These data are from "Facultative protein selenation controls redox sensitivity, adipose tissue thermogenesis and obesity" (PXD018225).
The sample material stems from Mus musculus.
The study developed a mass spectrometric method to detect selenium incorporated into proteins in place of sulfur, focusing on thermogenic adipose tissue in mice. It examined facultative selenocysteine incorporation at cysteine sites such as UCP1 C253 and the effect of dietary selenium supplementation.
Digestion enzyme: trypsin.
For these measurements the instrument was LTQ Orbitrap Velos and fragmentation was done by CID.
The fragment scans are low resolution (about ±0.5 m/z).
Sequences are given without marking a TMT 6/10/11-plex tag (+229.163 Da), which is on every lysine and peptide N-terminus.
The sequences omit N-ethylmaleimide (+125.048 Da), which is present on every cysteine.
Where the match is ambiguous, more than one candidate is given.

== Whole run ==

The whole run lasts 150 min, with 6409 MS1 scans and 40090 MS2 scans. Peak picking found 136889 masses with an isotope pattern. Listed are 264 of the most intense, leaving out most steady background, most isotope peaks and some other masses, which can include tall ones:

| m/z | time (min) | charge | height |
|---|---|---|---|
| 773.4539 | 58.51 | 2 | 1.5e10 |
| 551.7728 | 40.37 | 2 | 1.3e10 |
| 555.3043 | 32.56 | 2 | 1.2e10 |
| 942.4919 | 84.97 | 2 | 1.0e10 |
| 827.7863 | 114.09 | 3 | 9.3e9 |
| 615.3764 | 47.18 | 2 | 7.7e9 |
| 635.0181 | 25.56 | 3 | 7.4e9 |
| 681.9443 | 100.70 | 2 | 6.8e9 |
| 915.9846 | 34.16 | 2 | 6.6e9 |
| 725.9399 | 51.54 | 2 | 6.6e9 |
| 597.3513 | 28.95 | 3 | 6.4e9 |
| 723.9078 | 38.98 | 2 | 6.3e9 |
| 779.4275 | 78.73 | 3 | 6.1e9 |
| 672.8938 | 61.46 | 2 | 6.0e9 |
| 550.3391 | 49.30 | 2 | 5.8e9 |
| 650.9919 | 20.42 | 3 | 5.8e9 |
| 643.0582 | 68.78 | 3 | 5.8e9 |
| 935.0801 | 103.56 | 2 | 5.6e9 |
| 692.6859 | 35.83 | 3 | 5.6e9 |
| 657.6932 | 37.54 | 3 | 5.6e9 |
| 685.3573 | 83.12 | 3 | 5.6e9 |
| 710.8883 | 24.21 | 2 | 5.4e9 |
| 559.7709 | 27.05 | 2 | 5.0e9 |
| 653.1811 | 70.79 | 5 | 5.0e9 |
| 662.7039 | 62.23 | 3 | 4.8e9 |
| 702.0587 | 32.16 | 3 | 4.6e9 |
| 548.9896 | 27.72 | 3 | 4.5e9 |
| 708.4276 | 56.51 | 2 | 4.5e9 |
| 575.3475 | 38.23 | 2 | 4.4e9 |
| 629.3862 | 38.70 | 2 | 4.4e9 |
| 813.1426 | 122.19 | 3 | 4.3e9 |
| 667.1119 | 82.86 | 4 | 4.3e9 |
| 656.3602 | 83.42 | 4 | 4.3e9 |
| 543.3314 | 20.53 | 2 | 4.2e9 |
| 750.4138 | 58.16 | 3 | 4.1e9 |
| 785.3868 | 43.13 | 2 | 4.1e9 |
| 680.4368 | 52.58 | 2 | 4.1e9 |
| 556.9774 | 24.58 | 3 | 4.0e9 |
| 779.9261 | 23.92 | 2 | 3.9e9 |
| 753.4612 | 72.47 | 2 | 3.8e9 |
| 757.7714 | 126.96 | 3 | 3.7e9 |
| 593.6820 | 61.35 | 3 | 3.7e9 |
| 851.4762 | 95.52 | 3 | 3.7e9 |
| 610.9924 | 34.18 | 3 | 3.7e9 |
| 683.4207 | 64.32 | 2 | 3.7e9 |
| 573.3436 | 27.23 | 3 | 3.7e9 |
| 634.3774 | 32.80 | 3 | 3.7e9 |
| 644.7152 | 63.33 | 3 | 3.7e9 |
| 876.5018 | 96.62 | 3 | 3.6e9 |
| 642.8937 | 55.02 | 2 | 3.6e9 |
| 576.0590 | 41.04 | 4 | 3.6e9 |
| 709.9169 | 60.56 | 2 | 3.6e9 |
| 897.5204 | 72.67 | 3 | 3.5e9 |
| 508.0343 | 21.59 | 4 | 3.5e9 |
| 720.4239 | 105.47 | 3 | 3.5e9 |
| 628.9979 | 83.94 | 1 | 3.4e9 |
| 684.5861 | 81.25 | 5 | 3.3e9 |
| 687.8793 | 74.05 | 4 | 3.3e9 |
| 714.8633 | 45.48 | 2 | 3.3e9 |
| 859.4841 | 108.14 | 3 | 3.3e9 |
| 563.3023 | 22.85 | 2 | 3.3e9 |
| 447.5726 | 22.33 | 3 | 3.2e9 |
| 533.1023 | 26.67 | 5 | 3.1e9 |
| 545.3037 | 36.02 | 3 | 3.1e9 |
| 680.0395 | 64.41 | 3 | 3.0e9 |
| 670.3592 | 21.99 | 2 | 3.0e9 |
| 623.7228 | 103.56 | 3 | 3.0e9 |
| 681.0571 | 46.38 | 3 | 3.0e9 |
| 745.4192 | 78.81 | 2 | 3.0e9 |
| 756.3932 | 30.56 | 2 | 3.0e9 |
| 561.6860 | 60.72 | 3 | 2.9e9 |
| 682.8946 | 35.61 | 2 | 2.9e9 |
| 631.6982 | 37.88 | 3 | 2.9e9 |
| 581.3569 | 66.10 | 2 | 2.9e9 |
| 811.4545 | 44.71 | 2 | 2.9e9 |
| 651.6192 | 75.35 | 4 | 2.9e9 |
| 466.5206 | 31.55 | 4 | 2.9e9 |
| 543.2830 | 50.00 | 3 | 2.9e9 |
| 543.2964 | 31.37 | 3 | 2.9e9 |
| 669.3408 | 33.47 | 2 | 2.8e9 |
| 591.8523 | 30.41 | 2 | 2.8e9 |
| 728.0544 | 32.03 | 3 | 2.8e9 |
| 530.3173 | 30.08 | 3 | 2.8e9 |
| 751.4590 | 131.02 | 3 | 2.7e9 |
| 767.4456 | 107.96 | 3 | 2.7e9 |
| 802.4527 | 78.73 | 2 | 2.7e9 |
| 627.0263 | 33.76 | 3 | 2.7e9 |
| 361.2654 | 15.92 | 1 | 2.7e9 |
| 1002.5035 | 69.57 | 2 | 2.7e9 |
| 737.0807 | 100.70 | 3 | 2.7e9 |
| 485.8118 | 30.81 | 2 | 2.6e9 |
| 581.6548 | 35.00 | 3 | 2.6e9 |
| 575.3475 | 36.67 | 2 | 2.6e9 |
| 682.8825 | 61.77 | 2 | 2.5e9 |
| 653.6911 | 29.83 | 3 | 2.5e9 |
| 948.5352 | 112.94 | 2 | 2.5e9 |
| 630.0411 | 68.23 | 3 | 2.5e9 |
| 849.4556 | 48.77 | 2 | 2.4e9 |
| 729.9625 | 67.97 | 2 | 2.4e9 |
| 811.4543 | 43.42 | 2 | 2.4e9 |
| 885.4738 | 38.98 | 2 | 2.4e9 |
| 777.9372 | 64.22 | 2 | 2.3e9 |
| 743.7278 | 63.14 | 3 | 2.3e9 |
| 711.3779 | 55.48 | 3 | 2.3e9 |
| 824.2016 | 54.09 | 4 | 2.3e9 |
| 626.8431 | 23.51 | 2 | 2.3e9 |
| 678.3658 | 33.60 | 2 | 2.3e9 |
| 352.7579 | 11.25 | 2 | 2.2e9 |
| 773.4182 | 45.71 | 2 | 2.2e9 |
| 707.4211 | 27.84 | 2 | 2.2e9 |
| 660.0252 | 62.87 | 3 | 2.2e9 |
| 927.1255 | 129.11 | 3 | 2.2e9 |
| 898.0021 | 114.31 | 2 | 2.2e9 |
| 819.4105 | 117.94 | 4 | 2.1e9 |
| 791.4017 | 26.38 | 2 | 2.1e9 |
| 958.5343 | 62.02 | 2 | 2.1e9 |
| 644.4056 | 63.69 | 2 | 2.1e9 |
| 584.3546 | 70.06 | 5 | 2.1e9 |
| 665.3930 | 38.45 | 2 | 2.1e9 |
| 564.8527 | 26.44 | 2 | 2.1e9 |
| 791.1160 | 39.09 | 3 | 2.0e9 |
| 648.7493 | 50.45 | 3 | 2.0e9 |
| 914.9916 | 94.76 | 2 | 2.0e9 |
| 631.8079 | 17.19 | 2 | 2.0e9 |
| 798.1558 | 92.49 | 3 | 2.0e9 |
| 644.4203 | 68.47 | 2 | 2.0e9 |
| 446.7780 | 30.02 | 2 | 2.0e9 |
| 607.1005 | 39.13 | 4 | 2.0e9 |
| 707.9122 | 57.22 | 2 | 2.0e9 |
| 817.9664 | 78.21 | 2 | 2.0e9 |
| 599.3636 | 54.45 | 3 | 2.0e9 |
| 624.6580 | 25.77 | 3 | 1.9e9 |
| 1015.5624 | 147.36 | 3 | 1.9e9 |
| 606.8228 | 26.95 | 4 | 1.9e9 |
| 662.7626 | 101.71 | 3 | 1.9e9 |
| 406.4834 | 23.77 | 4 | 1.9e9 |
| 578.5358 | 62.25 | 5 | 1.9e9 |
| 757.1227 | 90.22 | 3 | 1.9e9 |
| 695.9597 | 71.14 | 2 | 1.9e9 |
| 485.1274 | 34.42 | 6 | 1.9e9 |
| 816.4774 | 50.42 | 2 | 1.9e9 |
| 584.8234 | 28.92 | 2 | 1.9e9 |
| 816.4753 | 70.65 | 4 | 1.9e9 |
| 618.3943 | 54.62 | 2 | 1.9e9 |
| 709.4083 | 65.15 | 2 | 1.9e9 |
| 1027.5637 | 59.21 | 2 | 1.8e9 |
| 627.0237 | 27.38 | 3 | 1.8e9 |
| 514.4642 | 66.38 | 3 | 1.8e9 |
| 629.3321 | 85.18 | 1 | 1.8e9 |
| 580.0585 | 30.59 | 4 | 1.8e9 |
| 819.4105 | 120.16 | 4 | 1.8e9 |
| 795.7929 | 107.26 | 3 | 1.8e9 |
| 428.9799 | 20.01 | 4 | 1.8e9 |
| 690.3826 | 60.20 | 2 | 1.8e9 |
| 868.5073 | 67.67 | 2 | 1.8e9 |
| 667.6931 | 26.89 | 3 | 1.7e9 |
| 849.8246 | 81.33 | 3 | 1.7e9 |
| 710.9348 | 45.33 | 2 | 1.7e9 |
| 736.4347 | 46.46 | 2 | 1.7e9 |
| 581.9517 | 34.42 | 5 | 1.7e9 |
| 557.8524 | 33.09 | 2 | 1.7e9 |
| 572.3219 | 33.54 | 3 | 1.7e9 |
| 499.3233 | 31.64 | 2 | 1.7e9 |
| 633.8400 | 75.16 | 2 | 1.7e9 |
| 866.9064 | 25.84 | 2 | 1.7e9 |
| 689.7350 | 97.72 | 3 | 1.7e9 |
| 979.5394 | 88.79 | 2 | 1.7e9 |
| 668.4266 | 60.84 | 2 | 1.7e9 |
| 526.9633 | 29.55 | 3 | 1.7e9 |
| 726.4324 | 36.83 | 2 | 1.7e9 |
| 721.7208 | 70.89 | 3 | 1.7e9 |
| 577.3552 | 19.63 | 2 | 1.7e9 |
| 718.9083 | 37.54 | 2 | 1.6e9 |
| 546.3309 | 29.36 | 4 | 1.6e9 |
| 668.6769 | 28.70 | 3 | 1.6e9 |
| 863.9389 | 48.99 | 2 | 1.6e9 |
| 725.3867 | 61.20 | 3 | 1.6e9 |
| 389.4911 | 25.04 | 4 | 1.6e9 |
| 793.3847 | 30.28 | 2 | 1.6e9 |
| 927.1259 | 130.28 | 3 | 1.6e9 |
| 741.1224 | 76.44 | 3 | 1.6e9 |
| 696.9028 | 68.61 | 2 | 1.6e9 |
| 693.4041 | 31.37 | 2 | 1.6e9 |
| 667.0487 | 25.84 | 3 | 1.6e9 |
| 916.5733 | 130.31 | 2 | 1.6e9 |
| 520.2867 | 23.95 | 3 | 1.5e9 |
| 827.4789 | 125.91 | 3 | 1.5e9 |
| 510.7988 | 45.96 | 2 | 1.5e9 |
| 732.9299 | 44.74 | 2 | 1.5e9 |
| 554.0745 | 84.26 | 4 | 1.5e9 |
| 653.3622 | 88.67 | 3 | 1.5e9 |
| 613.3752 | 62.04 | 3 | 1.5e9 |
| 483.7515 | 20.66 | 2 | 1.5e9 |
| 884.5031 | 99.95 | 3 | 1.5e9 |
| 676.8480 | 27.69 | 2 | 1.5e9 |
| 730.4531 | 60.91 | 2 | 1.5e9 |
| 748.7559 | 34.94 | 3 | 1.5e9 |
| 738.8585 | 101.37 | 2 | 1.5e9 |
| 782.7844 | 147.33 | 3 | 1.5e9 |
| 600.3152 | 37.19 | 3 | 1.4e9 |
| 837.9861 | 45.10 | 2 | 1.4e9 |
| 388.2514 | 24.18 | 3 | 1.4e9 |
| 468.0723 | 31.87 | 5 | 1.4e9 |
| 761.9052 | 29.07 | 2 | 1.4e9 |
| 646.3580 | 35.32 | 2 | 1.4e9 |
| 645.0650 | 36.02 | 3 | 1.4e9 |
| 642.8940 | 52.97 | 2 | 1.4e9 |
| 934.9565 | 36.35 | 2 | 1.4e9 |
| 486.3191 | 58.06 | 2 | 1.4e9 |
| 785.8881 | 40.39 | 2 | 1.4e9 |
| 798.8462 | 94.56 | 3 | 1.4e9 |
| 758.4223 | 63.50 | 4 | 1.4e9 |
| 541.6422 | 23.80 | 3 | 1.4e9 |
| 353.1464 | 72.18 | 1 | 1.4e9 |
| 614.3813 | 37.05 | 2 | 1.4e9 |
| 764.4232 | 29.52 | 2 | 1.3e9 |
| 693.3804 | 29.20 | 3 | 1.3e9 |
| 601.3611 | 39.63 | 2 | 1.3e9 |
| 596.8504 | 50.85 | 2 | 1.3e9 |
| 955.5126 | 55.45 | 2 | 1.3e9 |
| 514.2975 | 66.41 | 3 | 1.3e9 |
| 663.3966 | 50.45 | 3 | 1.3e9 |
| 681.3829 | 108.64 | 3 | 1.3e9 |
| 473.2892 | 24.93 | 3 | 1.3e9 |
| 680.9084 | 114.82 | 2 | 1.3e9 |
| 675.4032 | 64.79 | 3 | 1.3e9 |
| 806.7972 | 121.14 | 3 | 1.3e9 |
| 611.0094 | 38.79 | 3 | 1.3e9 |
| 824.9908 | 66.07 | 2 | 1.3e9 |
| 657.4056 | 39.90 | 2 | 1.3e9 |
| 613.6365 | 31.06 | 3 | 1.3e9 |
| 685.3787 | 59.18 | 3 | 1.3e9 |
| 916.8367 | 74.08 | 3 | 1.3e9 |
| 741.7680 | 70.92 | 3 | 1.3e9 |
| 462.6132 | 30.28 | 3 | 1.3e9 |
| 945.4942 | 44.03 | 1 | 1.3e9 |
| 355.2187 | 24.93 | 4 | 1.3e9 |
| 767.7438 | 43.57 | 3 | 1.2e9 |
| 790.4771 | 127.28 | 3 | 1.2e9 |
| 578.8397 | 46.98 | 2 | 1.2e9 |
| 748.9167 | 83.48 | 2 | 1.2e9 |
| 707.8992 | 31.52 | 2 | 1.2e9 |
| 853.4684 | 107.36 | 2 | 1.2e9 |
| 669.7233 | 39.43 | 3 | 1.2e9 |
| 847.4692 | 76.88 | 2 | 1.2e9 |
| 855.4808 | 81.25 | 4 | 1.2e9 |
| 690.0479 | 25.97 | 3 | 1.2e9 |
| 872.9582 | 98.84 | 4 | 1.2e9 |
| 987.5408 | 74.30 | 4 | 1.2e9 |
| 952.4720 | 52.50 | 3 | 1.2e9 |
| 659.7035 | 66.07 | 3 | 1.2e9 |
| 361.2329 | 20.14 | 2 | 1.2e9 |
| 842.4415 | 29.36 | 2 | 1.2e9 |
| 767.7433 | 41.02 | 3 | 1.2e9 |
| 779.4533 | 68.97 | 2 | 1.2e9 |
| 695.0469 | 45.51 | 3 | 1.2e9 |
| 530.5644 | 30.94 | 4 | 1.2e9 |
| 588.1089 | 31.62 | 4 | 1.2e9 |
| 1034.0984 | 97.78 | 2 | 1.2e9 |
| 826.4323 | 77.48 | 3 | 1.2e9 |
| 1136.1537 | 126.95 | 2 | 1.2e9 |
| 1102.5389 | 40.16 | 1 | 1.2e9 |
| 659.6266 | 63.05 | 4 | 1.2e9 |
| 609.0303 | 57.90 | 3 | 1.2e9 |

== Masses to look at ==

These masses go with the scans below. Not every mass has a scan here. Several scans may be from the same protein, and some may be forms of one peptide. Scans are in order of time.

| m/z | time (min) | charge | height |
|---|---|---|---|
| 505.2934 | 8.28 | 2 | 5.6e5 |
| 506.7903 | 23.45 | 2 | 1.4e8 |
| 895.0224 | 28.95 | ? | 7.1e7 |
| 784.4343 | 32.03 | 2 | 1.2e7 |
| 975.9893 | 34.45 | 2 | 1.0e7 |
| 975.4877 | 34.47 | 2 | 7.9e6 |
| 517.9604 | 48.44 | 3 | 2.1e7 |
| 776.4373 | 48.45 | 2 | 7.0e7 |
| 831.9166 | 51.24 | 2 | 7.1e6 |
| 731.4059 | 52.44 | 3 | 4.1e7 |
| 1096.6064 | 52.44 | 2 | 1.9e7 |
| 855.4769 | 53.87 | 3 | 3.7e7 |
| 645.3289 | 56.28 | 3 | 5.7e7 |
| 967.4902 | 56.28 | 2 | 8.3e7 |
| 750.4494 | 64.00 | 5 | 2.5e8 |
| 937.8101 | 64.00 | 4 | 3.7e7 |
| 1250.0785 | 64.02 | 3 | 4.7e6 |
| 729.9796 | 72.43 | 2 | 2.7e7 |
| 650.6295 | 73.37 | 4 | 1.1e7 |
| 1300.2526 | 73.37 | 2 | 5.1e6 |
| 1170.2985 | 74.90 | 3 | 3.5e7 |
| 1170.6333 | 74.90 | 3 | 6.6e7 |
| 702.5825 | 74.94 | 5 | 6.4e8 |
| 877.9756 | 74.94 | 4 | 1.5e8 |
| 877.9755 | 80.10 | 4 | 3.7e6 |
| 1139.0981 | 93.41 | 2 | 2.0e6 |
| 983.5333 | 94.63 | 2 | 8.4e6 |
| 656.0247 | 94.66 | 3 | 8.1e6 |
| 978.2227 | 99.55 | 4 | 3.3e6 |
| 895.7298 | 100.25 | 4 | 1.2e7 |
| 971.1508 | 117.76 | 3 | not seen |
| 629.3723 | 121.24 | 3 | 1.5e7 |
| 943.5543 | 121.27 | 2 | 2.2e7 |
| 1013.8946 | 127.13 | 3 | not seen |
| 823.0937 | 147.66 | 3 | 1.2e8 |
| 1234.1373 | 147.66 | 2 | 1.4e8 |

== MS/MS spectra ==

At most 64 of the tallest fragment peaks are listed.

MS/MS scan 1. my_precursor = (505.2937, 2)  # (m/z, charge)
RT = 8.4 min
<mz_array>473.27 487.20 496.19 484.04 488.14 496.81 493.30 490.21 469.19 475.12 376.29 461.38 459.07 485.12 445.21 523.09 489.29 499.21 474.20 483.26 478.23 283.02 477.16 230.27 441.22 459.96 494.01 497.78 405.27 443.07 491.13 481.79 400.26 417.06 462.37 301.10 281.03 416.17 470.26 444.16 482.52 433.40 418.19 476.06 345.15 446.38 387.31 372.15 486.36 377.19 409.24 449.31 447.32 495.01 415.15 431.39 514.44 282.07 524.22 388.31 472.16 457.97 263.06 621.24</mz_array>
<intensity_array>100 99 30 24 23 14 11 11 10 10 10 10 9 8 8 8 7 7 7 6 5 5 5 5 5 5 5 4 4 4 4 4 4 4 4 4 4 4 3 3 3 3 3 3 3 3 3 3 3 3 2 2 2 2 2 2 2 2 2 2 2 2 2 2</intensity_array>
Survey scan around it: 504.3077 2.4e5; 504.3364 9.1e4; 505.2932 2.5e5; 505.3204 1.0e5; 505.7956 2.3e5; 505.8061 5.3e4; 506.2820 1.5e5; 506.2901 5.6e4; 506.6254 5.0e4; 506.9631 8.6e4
Ranked matches: no confident match

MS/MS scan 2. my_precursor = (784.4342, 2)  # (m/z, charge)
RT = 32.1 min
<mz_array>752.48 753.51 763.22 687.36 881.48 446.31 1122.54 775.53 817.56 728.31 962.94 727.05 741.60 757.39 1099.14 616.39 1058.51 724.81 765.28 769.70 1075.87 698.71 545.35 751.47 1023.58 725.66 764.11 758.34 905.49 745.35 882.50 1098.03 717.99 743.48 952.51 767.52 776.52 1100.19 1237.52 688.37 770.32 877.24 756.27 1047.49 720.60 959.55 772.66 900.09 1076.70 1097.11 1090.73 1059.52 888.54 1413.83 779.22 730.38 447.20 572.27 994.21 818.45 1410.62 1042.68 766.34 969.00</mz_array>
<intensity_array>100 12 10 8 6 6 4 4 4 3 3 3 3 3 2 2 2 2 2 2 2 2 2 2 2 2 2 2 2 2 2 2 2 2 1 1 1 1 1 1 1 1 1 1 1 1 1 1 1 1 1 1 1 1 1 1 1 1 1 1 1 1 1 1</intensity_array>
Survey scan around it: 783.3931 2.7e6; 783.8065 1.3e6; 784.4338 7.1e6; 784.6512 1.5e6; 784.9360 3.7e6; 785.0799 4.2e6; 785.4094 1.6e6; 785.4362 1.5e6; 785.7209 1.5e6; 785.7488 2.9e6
Ranked matches:
  TDVAAPFGGM[Oxidation]K: probable, 90%
From: Mitochondrial 10-formyltetrahydrofolate dehydrogenase (Aldh1l2, Q8K009)
Fragment assignments: b(2) 446.31; b(2) M+1 447.20; b(4) 616.39; b(5) 687.36; b(5) M+1 688.37; p-H2O^2 775.53; y(6) 881.48; y(6) M+1 882.50; y(9) 1122.54

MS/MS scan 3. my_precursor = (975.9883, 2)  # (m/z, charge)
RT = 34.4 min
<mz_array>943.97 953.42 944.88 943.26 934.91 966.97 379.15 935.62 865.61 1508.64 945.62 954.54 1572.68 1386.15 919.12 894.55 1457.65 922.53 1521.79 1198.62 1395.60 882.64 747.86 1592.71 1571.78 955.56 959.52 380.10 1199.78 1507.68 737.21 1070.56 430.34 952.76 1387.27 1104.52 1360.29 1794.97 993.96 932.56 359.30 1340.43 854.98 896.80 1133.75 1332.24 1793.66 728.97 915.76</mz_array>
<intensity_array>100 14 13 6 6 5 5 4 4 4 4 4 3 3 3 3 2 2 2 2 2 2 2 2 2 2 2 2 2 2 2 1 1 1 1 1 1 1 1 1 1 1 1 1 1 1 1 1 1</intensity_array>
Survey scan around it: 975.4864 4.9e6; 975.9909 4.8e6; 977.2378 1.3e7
Ranked matches:
  EAPILQ[Deamidated]M[Oxidation]EQNGDFGR: unlikely, 15%
  EAPILQM[Oxidation]EQN[Deamidated]GDFGR: unlikely, 15%
  EAPILQM[Oxidation]EQNGDFGR at M+1: unlikely, 5%
  none of these: likely, 65%
Either deamidation, or the instrument picked a heavier isotope.
From: La-related protein 4 (Larp4, Q8BWW4), if the peptide is right
Fragment assignments (best match): y(3) 379.15; b(6)-NH3 865.61; b(6) 882.64; y(8) 922.53; p-H2O^2 966.97; y(10) 1198.62; y(10) M+1 1199.78; b(11) 1457.65; y(13) 1521.79; b(12) 1572.68

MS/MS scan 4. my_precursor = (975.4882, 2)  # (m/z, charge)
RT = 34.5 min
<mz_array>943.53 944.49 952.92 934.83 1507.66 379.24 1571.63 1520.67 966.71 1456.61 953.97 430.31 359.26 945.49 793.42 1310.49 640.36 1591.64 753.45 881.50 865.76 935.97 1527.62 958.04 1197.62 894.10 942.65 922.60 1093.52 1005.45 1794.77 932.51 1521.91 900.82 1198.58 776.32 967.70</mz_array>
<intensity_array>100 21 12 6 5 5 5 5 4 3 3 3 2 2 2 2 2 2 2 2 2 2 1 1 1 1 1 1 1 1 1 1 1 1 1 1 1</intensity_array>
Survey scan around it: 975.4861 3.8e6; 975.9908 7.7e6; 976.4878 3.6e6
Ranked matches:
  EAPILQM[Oxidation]EQNGDFGR: probable, 90%
From: La-related protein 4 (Larp4, Q8BWW4)
Fragment assignments: b(1) 359.26; y(3) 379.24; b(2) 430.31; p-H2O^2 966.71; b(11) 1456.61; y(13) 1520.67; b(12) 1571.63

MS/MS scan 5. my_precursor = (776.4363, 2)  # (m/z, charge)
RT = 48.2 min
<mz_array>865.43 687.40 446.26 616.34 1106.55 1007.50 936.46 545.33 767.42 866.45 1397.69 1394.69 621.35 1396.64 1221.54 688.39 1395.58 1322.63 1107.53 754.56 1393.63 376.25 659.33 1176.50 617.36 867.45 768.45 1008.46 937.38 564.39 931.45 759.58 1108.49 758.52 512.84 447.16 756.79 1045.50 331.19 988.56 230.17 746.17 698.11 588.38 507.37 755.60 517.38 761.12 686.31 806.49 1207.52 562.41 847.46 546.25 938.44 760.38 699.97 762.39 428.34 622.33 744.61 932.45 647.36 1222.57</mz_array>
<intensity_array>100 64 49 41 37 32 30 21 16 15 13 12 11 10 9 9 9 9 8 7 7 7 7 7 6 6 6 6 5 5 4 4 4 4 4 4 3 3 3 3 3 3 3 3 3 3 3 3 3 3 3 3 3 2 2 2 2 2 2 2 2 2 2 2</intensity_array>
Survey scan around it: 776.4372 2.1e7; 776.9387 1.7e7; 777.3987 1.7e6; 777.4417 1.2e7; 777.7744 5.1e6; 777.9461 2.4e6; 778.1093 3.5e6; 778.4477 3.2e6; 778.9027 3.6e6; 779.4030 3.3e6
Against scan 2, the neutral mass is about 16.00 Da lighter. Shared peaks include scan 2's b(2), b(4) and b(5). Shifted by that mass: that scan's y(6) to 865.43, y(9) to 1106.55.
Ranked matches:
  TDVAAPFGGMK: confident, 99%
From: Mitochondrial 10-formyltetrahydrofolate dehydrogenase (Aldh1l2, Q8K009)
Fragment assignments: b(1) 331.19; y(1) 376.25; b(2) 446.26; b(2) M+1 447.16; y(2) 507.37; a(3) 517.38; b(3) 545.33; y(3) 564.39; a(4) 588.38; b(4) 616.34; b(4) M+1 617.36; y(4) 621.35; y(4) M+1 622.33; a(5) 659.33; b(5) 687.40; b(5) M+1 688.39; p-H2O^2 767.42; y(6)-H2O 847.46; y(6) 865.43; y(6) M+1 866.45; b(7) 931.45; b(7) M+1 932.45; y(7) 936.46; y(7) M+1 937.38; b(8) 988.56; y(8) 1007.50; y(8) M+1 1008.46; b(9) 1045.50; y(9) 1106.55; y(9) M+1 1107.53; b(10) 1176.50; y(10) 1221.54; y(10) M+1 1222.57

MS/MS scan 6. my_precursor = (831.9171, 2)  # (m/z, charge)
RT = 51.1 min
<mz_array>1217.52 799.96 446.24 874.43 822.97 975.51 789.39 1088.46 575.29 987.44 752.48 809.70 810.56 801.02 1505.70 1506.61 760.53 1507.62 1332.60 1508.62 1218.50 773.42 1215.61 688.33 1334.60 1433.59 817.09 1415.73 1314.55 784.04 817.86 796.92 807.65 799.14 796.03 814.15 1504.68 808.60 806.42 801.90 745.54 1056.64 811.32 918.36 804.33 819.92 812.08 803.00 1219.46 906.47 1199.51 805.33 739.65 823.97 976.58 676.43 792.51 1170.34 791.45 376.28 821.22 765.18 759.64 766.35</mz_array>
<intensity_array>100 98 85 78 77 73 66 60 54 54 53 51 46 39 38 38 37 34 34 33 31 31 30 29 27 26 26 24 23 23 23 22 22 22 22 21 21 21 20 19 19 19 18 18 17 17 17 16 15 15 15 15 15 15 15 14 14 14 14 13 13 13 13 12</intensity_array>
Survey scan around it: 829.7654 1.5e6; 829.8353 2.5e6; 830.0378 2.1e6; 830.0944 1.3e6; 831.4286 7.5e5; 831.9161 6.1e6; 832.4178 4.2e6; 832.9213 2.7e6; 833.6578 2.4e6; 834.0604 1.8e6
Ranked matches:
  TDEIGEICVSSR: confident, 99%
From: Disco-interacting protein 2 homolog B (Dip2b, Q3UH60)
Fragment assignments: b(2) 446.24; b(3) 575.29; y(5) 676.43; b(4) 688.33; y(6) 789.39; p-H2O^2 822.97; b(6) 874.43; y(7) 918.36; y(8) 975.51; y(8) M+1 976.58; b(7) 987.44; y(9) 1088.46; b(8) 1215.61; y(10) 1217.52; y(10) M+1 1218.50; b(9) or y(11)-H2O 1314.55; y(11) 1332.60

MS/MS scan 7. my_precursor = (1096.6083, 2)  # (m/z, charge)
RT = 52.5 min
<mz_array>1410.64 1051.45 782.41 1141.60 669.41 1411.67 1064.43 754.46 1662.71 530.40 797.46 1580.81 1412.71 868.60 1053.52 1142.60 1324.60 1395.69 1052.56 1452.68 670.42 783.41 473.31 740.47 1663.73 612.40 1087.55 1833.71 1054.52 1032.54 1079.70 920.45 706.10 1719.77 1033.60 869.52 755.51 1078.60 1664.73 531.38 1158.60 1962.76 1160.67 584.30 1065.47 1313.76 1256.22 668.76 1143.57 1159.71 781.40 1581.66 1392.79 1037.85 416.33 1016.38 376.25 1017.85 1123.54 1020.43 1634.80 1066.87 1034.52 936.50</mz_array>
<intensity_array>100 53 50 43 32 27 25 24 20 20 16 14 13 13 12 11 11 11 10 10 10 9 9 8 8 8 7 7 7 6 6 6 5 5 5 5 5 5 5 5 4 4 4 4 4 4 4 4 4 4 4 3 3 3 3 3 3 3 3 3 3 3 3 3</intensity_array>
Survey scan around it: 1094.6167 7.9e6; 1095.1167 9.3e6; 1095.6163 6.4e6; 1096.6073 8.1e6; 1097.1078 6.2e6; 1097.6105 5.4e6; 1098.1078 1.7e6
Ranked matches:
  EGPVGIPGDSGEAGPIGPK: confident, 99%
From: Collagen alpha-1(VI) chain (Col6a1, Q04857)
Fragment assignments: y(1) 376.25; b(2) 416.33; y(2) 473.31; y(3) 530.40; y(3) M+1 531.38; a(4) 584.30; b(4) 612.40; b(5) 669.41; b(5) M+1 670.42; y(5) 740.47; a(6) 754.46; b(6) 782.41; b(6) M+1 783.41; y(6) 797.46; y(7) 868.60; y(7) M+1 869.52; b(8) 936.50; b(9) 1051.45; b(9) M+1 1052.56; p-H2O^2 1087.55; y(10)-H2O 1123.54; y(10) 1141.60; y(10) M+1 1142.60; y(12) 1313.76; b(12) 1324.60; y(13)-H2O 1392.79; b(13) 1395.69; y(13) 1410.64; y(13) M+1 1411.67; b(14) 1452.68; y(15) 1580.81; y(15) M+1 1581.66; a(16) 1634.80; b(16) 1662.71; b(16) M+1 1663.73; b(17) 1719.77

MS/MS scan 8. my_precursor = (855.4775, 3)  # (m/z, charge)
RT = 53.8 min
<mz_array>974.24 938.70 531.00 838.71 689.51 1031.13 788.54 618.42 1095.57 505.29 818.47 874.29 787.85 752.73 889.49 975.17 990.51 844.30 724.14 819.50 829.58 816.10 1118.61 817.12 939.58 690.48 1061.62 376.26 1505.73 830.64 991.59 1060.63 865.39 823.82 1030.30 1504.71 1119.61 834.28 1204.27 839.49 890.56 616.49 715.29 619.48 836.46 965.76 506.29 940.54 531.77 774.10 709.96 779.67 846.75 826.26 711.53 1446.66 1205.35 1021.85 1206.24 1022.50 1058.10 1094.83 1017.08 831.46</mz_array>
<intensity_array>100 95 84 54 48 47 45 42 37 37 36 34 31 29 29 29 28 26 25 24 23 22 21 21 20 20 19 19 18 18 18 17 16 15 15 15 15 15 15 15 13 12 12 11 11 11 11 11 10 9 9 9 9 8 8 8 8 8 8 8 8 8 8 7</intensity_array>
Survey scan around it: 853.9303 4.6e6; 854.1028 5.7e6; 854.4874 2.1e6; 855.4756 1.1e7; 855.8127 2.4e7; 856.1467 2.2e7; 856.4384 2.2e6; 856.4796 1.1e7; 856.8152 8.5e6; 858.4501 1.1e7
Ranked matches:
  RVLLFSDGNSQGATAEAIEK: confident, 99%
From: Collagen alpha-1(VI) chain (Col6a1, Q04857)
Fragment assignments: y(1) 376.26; y(2) 505.29; y(2) M+1 506.29; b(7)^2 531.00; b(9)^2 616.49; y(3) 618.42; y(3) M+1 619.48; y(4) 689.51; y(4) M+1 690.48; b(4) 711.53; b(11)^2 724.14; b(12)^2 or y(13)^2 752.73; b(13)^2 787.85; y(5) 818.47; y(5) M+1 819.50; b(14)-H2O^2 829.58; b(14)^2 838.71; b(15)^2 874.29; y(6) 889.49; y(6) M+1 890.56; b(16)^2 938.70; b(17)^2 974.24; y(7) 990.51; y(7) M+1 991.59; b(18)-NH3^2 1022.50; b(7) 1060.63; y(8) 1061.62; b(19)^2 1095.57; y(9) 1118.61; y(9) M+1 1119.61; b(11) 1446.66; y(13) 1504.71

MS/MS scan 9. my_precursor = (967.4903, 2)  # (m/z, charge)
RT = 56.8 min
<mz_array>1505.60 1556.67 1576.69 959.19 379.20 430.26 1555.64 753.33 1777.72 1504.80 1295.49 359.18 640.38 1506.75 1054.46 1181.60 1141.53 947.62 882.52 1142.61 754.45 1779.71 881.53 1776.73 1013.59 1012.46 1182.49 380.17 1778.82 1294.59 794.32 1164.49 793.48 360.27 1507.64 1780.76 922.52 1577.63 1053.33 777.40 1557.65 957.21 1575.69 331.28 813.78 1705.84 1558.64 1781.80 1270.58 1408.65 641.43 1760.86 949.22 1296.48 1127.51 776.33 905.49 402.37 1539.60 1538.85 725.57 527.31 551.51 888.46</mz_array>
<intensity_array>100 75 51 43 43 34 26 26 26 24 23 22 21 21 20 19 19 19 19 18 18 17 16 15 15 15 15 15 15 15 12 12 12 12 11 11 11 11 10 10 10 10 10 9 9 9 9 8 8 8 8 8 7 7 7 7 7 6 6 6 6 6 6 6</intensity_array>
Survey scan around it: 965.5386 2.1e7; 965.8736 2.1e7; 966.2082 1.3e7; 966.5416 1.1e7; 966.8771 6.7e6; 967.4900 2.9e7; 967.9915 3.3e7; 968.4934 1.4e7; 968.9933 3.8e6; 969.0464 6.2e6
Compared with scan 4, this peptide measures about 16.00 Da lighter. The peaks in common include that scan's b(1), b(2) and y(3). Shifted by that mass: that scan's b(12) to 1555.64, y(13) to 1504.80.
Ranked matches:
  EAPILQMEQNGDFGR: confident, 99%
From: La-related protein 4 (Larp4, Q8BWW4)
Fragment assignments: a(1) 331.28; b(1) 359.18; y(3) 379.20; y(3) M+1 380.17; a(2) 402.37; b(2) 430.26; b(3) 527.31; b(4) 640.38; b(4) M+1 641.43; a(5) 725.57; b(5) or y(13)^2 753.33; y(7)-NH3 776.33; y(7) 793.48; b(6) 881.53; y(8)-NH3 905.49; y(8) 922.52; b(7) 1012.46; y(9) 1053.33; b(8) 1141.53; y(10)-NH3 1164.49; y(10) 1181.60; y(10) M+1 1182.49; y(11) 1294.59; y(13) 1504.80; b(12)-NH3 1538.85; b(12) 1555.64; y(14) 1575.69

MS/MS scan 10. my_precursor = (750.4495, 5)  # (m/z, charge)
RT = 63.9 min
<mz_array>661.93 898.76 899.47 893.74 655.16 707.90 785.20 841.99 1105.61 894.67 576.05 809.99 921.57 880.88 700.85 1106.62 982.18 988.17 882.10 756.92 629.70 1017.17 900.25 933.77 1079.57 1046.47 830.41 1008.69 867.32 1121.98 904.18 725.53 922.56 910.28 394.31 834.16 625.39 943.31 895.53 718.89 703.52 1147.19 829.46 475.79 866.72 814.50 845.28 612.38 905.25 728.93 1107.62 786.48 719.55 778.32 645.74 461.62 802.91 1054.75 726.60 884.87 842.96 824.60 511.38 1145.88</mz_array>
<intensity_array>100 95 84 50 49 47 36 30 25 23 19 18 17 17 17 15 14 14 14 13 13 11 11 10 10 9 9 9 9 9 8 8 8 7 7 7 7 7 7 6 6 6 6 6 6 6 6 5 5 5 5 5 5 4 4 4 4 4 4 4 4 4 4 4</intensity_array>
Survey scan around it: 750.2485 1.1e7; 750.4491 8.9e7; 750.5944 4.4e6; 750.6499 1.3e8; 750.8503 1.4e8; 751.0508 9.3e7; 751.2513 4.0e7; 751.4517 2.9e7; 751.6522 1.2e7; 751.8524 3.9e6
Ranked matches:
  KLSYAEVCQKPPKEPSPVLVQPLR: confident, 99%
From: La-related protein 4 (Larp4, Q8BWW4)
Fragment assignments: b(3)^2 394.31; b(4)^2 475.79; b(5)^2 511.38; b(6)^2 576.05; y(5) 612.38; b(7)^2 625.39; y(6) 725.53; y(6) M+1 726.60; y(7) 824.60; y(13)^2 845.28; y(14)^2 893.74; y(8) 921.57; y(8) M+1 922.56; y(20)^3 933.77; b(10)^2 or y(21)-H2O^3 982.18; y(21)^3 988.17; y(9) 1008.69; y(22)^3 1017.17; b(19)^3 1046.47; b(12)^2 or b(20)^3 1079.57; y(10) 1105.61; y(10) M+1 1106.62

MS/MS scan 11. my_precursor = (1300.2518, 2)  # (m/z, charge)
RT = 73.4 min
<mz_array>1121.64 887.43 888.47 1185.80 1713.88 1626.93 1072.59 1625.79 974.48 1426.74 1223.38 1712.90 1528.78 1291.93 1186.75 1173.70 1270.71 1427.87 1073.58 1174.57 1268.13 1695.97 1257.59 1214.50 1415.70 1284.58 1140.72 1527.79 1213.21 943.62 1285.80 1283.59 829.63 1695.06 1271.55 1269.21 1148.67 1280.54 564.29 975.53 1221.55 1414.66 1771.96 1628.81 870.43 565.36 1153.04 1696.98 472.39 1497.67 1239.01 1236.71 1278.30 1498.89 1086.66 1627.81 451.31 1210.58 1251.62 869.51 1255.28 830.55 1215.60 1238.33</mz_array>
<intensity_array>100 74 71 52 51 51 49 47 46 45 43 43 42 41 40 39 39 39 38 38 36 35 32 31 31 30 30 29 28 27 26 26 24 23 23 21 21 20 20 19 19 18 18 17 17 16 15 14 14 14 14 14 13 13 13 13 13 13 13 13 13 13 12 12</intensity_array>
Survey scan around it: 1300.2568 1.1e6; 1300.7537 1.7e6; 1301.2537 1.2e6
Ranked matches:
  EIKNELLQAQSPPELYLR: confident, 99%
From: BAG family molecular chaperone regulator 5 (Bag5, Q8CI32)
Fragment assignments: y(3) 451.31; b(2) 472.39; y(4) 564.29; b(3) 829.63; b(3) M+1 830.55; y(7)-H2O 869.51; y(7)-NH3 870.43; y(7) 887.43; b(4) 943.62; y(8) 974.48; y(8) M+1 975.53; b(5) 1072.59; b(5) M+1 1073.58; y(17)^2 1121.64; y(10) 1173.70; b(6) 1185.80; b(6) M+1 1186.75; b(17)^2 1213.21; y(11)-H2O 1283.59; y(12) 1414.66; b(8) 1426.74; b(8) M+1 1427.87; b(9) 1497.67; y(13) 1527.79; b(10) 1625.79; b(10) M+1 1626.93; b(11)-H2O 1695.06; b(11) 1712.90; b(11) M+1 1713.88

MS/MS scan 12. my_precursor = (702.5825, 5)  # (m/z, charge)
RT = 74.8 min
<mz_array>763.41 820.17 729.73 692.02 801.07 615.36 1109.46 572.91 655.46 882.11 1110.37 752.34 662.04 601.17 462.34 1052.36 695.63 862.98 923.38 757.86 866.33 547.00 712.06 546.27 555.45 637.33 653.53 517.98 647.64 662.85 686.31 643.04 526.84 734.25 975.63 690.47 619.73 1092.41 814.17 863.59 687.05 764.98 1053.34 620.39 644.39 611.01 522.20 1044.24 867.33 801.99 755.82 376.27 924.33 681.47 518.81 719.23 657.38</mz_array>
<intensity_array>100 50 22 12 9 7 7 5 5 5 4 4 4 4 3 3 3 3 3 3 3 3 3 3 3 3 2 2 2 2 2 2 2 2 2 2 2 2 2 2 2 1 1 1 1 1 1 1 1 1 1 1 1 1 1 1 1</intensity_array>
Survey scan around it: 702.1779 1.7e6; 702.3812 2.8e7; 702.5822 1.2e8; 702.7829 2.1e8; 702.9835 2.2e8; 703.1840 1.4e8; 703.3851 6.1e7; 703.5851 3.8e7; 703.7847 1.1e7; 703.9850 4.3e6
Ranked matches:
  EYDDNGEGITIFRPLHLANKFEDK: confident, 99%
From: Protein disulfide-isomerase A3 (Pdia3, P27773)
Fragment assignments: b(3) 637.33; y(7)^2 655.46; y(13)^3 692.02; y(8)^2 712.06; y(14)^3 729.73; b(4) 752.34; y(15)^3 763.41; y(16)^3 801.07; y(17)^3 820.17; b(5) 866.33; b(5) M+1 867.33; b(6) 923.38; b(6) M+1 924.33; b(7) 1052.36; b(7) M+1 1053.34; b(8) 1109.46; b(8) M+1 1110.37

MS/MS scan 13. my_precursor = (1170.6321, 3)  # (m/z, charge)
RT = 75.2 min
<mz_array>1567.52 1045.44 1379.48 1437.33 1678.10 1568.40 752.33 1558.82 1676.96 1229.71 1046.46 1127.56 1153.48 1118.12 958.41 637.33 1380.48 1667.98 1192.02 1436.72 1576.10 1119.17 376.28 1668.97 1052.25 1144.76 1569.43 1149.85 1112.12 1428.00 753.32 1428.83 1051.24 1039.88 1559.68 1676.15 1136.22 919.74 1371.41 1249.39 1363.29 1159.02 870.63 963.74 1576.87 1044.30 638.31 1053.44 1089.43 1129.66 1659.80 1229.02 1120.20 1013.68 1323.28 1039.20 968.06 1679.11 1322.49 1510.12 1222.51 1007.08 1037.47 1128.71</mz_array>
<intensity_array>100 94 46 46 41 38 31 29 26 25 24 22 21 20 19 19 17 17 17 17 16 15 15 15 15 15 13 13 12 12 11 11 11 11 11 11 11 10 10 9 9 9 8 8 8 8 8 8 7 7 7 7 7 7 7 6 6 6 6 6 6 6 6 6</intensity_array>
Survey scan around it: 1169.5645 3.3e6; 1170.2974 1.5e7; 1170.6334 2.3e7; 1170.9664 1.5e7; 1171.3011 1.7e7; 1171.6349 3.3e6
Ranked matches:
  EYDDNGEGITIFRPLHLANKFEDK at M+1: possible, 60%
  EYDDNGEGITIFRPLHLAN[Deamidated]KFEDK: possible, 40%
Either deamidation, or the instrument picked a heavier isotope.
From: Protein disulfide-isomerase A3 (Pdia3, P27773)
Fragment assignments (best match): y(1) 376.28; b(3) 637.33; b(3) M+1 638.31; b(4) 752.33; b(4) M+1 753.32; b(13)^2 870.63; y(12)^2 963.74; b(22)^3 1007.08; b(16)^2 1044.30; b(23)^3 1045.44; y(23)^3 1051.24; b(18)-NH3^2 or b(18)-H2O^2 1127.56; b(18)^2 1136.22; b(9) 1222.51; y(17)^2 1229.71; y(19)^2 1322.49; y(20)^2 1379.48; y(21)-H2O^2 1428.00; b(11) 1436.72; b(22)^2 1510.12; b(23)^2 1567.52; y(23)^2 1576.10

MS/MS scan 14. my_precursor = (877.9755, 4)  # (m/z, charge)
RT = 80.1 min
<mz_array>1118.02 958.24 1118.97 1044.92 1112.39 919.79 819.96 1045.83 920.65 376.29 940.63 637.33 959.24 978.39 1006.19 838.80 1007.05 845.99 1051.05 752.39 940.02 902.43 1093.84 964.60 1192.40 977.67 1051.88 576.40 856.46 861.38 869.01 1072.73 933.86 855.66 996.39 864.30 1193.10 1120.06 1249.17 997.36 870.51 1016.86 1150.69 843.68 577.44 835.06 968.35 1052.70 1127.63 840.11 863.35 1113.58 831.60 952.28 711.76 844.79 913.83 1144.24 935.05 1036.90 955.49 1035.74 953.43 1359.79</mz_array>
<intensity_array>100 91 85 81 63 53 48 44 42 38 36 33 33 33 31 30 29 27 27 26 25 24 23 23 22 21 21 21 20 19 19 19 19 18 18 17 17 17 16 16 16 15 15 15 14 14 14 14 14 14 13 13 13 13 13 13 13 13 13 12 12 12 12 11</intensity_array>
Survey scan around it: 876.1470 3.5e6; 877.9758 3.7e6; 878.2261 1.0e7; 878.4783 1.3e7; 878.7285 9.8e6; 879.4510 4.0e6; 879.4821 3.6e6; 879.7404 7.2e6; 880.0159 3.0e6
Same neutral mass as scan 12, in a different charge state, but 5 min later. Recurring here: that scan's b(3), b(4) and y(17)^3.
Ranked matches:
  EYDDNGEGITIFRPLHLANKFEDK: confident, 99%
From: Protein disulfide-isomerase A3 (Pdia3, P27773)
Fragment assignments: y(1) 376.29; b(3) 637.33; b(4) 752.39; y(17)^3 819.96; b(13)^2 870.51; y(23)^3 1051.05; y(14)^2 1093.84; y(15)^2 1144.24; b(19)^2 1193.10

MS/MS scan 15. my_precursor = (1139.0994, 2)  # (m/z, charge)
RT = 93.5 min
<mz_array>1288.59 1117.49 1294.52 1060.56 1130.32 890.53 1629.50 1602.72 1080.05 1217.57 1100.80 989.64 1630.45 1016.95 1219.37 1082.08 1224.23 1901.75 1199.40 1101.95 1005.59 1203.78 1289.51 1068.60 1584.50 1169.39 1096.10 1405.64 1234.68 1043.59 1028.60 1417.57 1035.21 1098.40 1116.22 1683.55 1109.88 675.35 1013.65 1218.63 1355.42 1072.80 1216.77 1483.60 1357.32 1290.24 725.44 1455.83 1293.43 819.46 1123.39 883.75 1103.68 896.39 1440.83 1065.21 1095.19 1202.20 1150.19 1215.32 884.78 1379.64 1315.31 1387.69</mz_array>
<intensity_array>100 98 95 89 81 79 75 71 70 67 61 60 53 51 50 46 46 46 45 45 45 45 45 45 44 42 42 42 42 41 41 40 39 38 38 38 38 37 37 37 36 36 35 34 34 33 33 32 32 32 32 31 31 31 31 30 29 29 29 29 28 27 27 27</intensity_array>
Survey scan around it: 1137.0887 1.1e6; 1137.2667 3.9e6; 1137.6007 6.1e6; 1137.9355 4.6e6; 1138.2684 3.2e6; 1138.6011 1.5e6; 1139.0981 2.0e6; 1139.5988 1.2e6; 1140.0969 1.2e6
Ranked matches:
  FGLQGSAVASSFGNMMSK: confident, 99%
From: Pantothenate kinase 1 (Pank1, Q8K4K6)
Fragment assignments: b(4) 675.35; y(4) 725.44; b(6) 819.46; b(7) 890.53; y(6) 896.39; b(8) 989.64; y(7) 1043.59; b(9) 1060.56; p-H2O^2 1130.32; y(9) 1217.57; y(9) M+1 1218.63; b(11) 1234.68; y(10) 1288.59; y(10) M+1 1289.51; y(11) 1387.69; y(14) 1602.72

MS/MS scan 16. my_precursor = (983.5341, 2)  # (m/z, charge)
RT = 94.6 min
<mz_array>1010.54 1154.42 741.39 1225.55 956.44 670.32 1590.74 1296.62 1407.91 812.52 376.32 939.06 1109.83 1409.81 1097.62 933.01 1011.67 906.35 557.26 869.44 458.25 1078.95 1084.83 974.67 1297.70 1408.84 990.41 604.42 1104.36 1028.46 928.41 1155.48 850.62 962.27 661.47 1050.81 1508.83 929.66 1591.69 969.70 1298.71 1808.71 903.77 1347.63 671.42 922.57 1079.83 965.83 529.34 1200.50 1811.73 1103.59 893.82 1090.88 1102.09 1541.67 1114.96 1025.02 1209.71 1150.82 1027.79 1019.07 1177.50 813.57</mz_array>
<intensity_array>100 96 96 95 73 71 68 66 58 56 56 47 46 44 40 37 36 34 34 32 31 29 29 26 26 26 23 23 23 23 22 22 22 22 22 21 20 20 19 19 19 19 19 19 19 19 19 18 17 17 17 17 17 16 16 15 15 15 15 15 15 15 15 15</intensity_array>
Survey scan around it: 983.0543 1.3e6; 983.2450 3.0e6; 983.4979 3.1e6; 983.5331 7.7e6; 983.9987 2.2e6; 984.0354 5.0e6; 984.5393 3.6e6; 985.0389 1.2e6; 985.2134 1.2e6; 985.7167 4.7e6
Ranked matches:
  CVLAAGSPFFQDK: confident, 99%
From: Zinc finger and BTB domain-containing protein 45 (Zbtb45, Q52KG4) (or a close relative)
Fragment assignments: y(1) 376.32; b(1) 458.25; a(2) 529.34; b(2) 557.26; y(9)-H2O^2 604.42; b(3) 670.32; b(3) M+1 671.42; b(4) 741.39; b(5) 812.52; b(5) M+1 813.57; b(6) 869.44; b(7) 956.44; p-H2O^2 974.67; y(6) 1010.54; y(6) M+1 1011.67; y(7) 1097.62; y(8) 1154.42; y(8) M+1 1155.48; b(9) 1200.50; y(9) 1225.55; y(10) 1296.62; y(10) M+1 1297.70; b(10) 1347.63; y(11) 1409.81; y(12) 1508.83; b(12) 1590.74; b(12) M+1 1591.69

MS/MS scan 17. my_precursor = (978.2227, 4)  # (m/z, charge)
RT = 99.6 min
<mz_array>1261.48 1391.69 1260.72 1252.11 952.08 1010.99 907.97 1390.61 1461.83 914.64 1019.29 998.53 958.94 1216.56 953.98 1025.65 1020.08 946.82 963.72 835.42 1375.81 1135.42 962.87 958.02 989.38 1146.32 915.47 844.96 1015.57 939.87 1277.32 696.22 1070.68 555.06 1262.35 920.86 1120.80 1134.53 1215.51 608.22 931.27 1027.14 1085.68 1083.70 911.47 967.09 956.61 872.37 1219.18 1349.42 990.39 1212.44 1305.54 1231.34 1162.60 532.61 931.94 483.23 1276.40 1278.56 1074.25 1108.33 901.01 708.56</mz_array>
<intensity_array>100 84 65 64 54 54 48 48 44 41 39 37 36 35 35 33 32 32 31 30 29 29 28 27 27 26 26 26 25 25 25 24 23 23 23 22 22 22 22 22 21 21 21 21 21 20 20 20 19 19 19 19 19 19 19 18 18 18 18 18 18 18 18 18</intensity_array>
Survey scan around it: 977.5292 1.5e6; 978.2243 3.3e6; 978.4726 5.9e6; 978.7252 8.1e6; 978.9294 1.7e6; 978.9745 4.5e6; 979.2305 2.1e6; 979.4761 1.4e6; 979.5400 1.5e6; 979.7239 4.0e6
Ranked matches:
  MLFSPEEVDLPQEQPLPDQQGSPEPGEESLSDR: probable, 90%
From: Prolyl 3-hydroxylase 1 (P3h1, Q3V1T4)
Fragment assignments: y(11)^2 608.22; y(7) 835.42; y(17)^2 914.64; y(9) 989.38; y(9) M+1 990.39; y(19)^2 1019.29; y(20)^2 1083.70; a(8) 1134.53; b(8) 1162.60; b(19)^2 or y(22)^2 1212.44; y(11) 1215.51; y(23)^2 1260.72; b(20)^2 1276.40; b(10) 1390.61

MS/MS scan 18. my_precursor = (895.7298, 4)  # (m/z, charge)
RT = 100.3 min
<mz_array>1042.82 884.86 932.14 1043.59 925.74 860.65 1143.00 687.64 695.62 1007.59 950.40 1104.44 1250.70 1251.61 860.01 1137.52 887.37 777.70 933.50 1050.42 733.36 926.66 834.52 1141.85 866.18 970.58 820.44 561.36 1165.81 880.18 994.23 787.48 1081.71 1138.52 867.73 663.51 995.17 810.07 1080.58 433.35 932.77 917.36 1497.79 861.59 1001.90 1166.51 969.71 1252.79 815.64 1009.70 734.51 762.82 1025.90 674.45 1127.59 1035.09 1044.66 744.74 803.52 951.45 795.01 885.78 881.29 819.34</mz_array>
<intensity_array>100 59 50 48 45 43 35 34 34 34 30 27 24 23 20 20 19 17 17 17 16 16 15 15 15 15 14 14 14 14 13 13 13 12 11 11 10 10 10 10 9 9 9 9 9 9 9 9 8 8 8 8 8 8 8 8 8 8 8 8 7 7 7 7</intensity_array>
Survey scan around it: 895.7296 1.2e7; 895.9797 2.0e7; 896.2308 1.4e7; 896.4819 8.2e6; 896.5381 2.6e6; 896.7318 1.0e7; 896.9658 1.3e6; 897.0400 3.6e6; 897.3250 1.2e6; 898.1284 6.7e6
Ranked matches:
  FIQDSIFGLCPHM[Oxidation]TEDNKDLIQGK at M+2: possible, 55%
  FIQDSIFGLCP[Oxidation]HMTEDNKDLIQGK at M+2: possible, 40%
The peaks do not settle the modification site.
From: Protein disulfide-isomerase A3 (Pdia3, P27773)
Fragment assignments (best match): y(2) 433.35; y(3) 561.36; y(4) 674.45; y(8)^2 687.64; b(4) 733.36; b(4) M+1 734.51; y(9)^2 744.74; y(5) 787.48; b(5)-NH3 803.52; b(5) 820.44; y(11)^2 860.01; b(6) or y(12)^2 933.50; y(13)^2 1001.90; y(14)^2 1050.42; b(7) 1080.58; b(8) 1137.52; b(8) M+1 1138.52; b(9) 1250.70; b(9) M+1 1251.61

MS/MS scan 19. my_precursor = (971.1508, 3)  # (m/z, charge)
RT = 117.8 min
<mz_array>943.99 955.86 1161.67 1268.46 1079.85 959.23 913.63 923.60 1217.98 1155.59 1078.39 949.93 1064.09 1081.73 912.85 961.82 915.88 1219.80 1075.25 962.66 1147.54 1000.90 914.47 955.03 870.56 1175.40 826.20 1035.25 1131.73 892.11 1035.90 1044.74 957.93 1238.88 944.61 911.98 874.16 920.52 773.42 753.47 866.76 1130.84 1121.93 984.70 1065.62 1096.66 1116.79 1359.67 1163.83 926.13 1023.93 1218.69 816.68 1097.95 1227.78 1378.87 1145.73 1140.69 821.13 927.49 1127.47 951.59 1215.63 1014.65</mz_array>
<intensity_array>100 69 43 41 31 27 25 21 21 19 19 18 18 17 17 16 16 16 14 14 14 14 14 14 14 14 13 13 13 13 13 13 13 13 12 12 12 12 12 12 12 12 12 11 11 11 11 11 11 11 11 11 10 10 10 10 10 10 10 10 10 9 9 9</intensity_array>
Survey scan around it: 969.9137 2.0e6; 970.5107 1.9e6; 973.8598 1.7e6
Ranked matches:
  NISCAAQDPEDLCTFAYITK: possible, 60%
  none of these: possible, 40%
From: Ankyrin repeat and SAM domain-containing protein 1A (Anks1a, P59672), if the peptide is right
Fragment assignments: y(4) 753.47; b(13)^2 920.52; y(15)^2 1035.25; b(15)^2 1044.74; b(16)^2 1079.85; b(17)^2 1161.67; b(19)^2 1268.46

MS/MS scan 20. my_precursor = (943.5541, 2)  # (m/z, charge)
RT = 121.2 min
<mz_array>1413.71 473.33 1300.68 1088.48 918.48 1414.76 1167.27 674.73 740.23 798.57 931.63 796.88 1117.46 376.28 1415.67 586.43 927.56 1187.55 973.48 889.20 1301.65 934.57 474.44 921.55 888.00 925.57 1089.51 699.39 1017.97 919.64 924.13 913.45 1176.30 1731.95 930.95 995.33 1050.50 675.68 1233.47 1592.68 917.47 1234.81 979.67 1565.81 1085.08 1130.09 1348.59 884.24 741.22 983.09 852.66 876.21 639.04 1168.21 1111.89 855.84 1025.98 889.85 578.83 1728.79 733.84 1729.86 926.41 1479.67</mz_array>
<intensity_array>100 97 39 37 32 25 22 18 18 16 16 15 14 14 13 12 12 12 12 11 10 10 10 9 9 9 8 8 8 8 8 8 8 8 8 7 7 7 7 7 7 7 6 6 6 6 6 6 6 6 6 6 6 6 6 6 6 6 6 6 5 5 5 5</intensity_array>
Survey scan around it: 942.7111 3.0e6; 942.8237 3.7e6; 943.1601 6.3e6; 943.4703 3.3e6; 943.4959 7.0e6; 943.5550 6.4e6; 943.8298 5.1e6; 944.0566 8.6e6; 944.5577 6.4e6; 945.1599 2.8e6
Ranked matches:
  LGWGSGWDVLIPK: confident, 99%
From: Processing of 1, ribonuclease P/MRP family, (S. cerevisiae) (Pop1, Q8K205)
Fragment assignments: y(1) 376.28; y(2) 473.33; y(2) M+1 474.44; y(8)^2 578.83; y(3) or b(3) 586.43; y(4) 699.39; y(5) 798.57; y(6) 913.45; p-H2O^2 934.57; b(7) 973.48; b(8) 1088.48; b(8) M+1 1089.51; b(9) 1187.55; y(10) or b(10) 1300.68; b(11) 1413.71; b(11) M+1 1414.76

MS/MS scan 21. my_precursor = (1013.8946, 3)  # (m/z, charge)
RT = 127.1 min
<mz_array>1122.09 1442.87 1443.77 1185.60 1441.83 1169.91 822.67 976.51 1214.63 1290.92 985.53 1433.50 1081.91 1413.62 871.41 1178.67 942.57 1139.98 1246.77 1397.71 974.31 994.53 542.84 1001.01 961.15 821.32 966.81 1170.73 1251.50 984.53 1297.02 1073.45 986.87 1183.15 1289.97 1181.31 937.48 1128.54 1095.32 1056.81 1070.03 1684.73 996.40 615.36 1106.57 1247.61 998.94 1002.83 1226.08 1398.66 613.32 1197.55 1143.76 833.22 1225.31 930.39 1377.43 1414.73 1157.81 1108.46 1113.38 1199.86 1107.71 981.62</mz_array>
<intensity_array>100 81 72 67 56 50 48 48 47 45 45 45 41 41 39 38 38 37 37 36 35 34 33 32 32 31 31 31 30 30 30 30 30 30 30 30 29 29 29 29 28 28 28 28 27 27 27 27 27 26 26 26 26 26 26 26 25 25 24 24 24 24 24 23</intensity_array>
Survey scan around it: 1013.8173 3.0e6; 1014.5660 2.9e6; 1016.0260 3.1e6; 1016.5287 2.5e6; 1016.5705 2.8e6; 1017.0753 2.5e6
Ranked matches:
  TELQGLIGQLDEVSLEKNPCIR at M+1: unlikely, 30%
  TELQGLIGQ[Deamidated]LDEVSLEKNPCIR: unlikely, 15%
  none of these: possible, 55%
From: BAG family molecular chaperone regulator 5 (Bag5, Q8CI32), if the peptide is right
Fragment assignments (best match): y(4) 613.32; y(11)^2 821.32; b(6) 871.41; b(7) 984.53; y(18)^2 1169.91; y(20)^2 1289.97; b(11) 1397.71; b(11) M+1 1398.66; y(9) 1413.62; y(9) M+1 1414.73

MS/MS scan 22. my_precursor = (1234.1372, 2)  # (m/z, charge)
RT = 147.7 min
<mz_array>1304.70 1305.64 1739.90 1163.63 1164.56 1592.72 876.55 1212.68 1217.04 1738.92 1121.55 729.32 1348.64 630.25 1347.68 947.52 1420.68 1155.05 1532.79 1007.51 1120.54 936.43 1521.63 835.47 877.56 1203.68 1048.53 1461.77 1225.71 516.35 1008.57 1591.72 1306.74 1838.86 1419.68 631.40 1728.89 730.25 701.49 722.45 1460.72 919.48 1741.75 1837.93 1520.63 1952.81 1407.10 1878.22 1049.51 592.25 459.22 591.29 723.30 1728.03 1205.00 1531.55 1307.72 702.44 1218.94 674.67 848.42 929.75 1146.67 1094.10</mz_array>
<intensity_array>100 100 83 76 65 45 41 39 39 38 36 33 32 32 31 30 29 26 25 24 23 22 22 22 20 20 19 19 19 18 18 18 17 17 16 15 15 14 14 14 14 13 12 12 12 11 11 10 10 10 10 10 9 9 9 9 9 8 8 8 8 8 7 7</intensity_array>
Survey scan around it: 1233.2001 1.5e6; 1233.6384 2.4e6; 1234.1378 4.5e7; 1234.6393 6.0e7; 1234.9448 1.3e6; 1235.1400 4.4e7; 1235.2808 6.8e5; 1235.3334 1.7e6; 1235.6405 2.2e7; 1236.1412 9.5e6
Ranked matches:
  TQGNVFATDAILATLMSCTR: confident, 99%
From: Eukaryotic translation initiation factor 3 subunit D (Eif3d, O70194)
Fragment assignments: b(2) 459.22; b(3) 516.35; y(4) 591.29; b(4) 630.25; b(4) M+1 631.40; a(5) or y(12)-H2O^2 701.49; y(5) 722.45; b(5) 729.32; b(5) M+1 730.25; y(6) 835.47; a(6) 848.42; b(6) 876.55; b(6) M+1 877.56; b(7)-H2O 929.75; y(7) 936.43; b(7) 947.52; y(8) 1007.51; y(8) M+1 1008.57; b(8) 1048.53; b(8) M+1 1049.51; y(9) 1120.54; b(9)-NH3 1146.67; b(9) 1163.63; b(9) M+1 1164.56; y(11) 1304.70; y(11) M+1 1305.64; b(11) 1347.68; b(11) M+1 1348.64; y(12) 1419.68; b(12) 1460.72; y(13) 1520.63; y(14) 1591.72; b(15)-H2O 1728.03; b(15)-NH3 1728.89; y(15) 1738.92; y(16) 1837.93

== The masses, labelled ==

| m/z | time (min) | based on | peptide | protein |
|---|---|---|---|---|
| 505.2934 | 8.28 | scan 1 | not assigned | - |
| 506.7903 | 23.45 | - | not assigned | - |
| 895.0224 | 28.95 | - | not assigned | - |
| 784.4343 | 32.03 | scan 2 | TDVAAPFGGM[Oxidation]K | Aldh1l2 |
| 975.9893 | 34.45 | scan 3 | EAPILQ[Deamidated]M[Oxidation]EQNGDFGR (only a guess) | Larp4, if the peptide is right |
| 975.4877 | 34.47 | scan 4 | EAPILQM[Oxidation]EQNGDFGR | Larp4 |
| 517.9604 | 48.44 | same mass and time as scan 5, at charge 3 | TDVAAPFGGMK | Aldh1l2 |
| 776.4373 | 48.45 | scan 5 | TDVAAPFGGMK | Aldh1l2 |
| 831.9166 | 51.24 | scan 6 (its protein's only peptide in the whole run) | TDEIGEICVSSR | Dip2b (rests on one peptide) |
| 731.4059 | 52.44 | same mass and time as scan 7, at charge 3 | EGPVGIPGDSGEAGPIGPK | Col6a1 |
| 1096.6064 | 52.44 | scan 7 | EGPVGIPGDSGEAGPIGPK | Col6a1 |
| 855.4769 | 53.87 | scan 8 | RVLLFSDGNSQGATAEAIEK | Col6a1 |
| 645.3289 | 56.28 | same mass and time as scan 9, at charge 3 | EAPILQMEQNGDFGR | Larp4 |
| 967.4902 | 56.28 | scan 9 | EAPILQMEQNGDFGR | Larp4 |
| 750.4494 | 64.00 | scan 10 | KLSYAEVCQKPPKEPSPVLVQPLR | Larp4 |
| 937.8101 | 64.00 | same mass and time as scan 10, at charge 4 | KLSYAEVCQKPPKEPSPVLVQPLR | Larp4 |
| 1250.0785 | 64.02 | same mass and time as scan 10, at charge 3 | KLSYAEVCQKPPKEPSPVLVQPLR | Larp4 |
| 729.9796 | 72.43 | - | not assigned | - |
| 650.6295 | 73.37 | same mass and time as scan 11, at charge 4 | EIKNELLQAQSPPELYLR | Bag5 |
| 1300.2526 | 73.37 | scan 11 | EIKNELLQAQSPPELYLR | Bag5 |
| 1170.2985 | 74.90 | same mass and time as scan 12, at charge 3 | EYDDNGEGITIFRPLHLANKFEDK | Pdia3 |
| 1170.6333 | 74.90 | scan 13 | EYDDNGEGITIFRPLHLANKFEDK at M+1 (uncertain) | Pdia3 |
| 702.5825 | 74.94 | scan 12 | EYDDNGEGITIFRPLHLANKFEDK | Pdia3 |
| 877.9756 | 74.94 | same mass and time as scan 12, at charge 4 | EYDDNGEGITIFRPLHLANKFEDK | Pdia3 |
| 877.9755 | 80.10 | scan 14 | EYDDNGEGITIFRPLHLANKFEDK | Pdia3 |
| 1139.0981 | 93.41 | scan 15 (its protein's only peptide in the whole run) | FGLQGSAVASSFGNMMSK | Pank1 (rests on one peptide) |
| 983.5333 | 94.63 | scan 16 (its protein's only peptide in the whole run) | CVLAAGSPFFQDK | Zbtb45 (or a close relative) (rests on one peptide) |
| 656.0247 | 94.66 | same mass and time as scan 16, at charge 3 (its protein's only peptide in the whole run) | CVLAAGSPFFQDK | Zbtb45 (or a close relative) (rests on one peptide) |
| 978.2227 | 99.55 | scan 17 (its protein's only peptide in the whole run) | MLFSPEEVDLPQEQPLPDQQGSPEPGEESLSDR | P3h1 (rests on one peptide) |
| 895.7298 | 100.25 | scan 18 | FIQDSIFGLCPHM[Oxidation]TEDNKDLIQGK at M+2 (site uncertain) | Pdia3 |
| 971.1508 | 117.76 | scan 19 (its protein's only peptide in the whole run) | NISCAAQDPEDLCTFAYITK (uncertain) | Anks1a, if the peptide is right (rests on one peptide) |
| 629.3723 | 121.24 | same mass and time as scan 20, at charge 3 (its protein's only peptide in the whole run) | LGWGSGWDVLIPK | Pop1 (rests on one peptide) |
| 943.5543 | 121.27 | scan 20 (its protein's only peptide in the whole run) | LGWGSGWDVLIPK | Pop1 (rests on one peptide) |
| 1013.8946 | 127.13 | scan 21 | TELQGLIGQLDEVSLEKNPCIR at M+1 (only a guess) | Bag5, if the peptide is right |
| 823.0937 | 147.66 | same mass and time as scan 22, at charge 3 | TQGNVFATDAILATLMSCTR | Eif3d |
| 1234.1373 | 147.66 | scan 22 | TQGNVFATDAILATLMSCTR | Eif3d |

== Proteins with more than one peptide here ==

- Scans 4, 9 and 10: 2 peptides of La-related protein 4 (Larp4, Q8BWW4). These scans cover residues 424-438 and 611-634 of its 719 residues. Scan 3 may belong here too.
- Scans 7 and 8: 2 peptides of Collagen alpha-1(VI) chain (Col6a1, Q04857). These scans cover residues 456-474 and 935-954 of its 1025 residues.
- Scans 12, 13, 14 and 18: 2 peptides of Protein disulfide-isomerase A3 (Pdia3, P27773). These scans cover residues 195-218 and 235-258 of its 505 residues.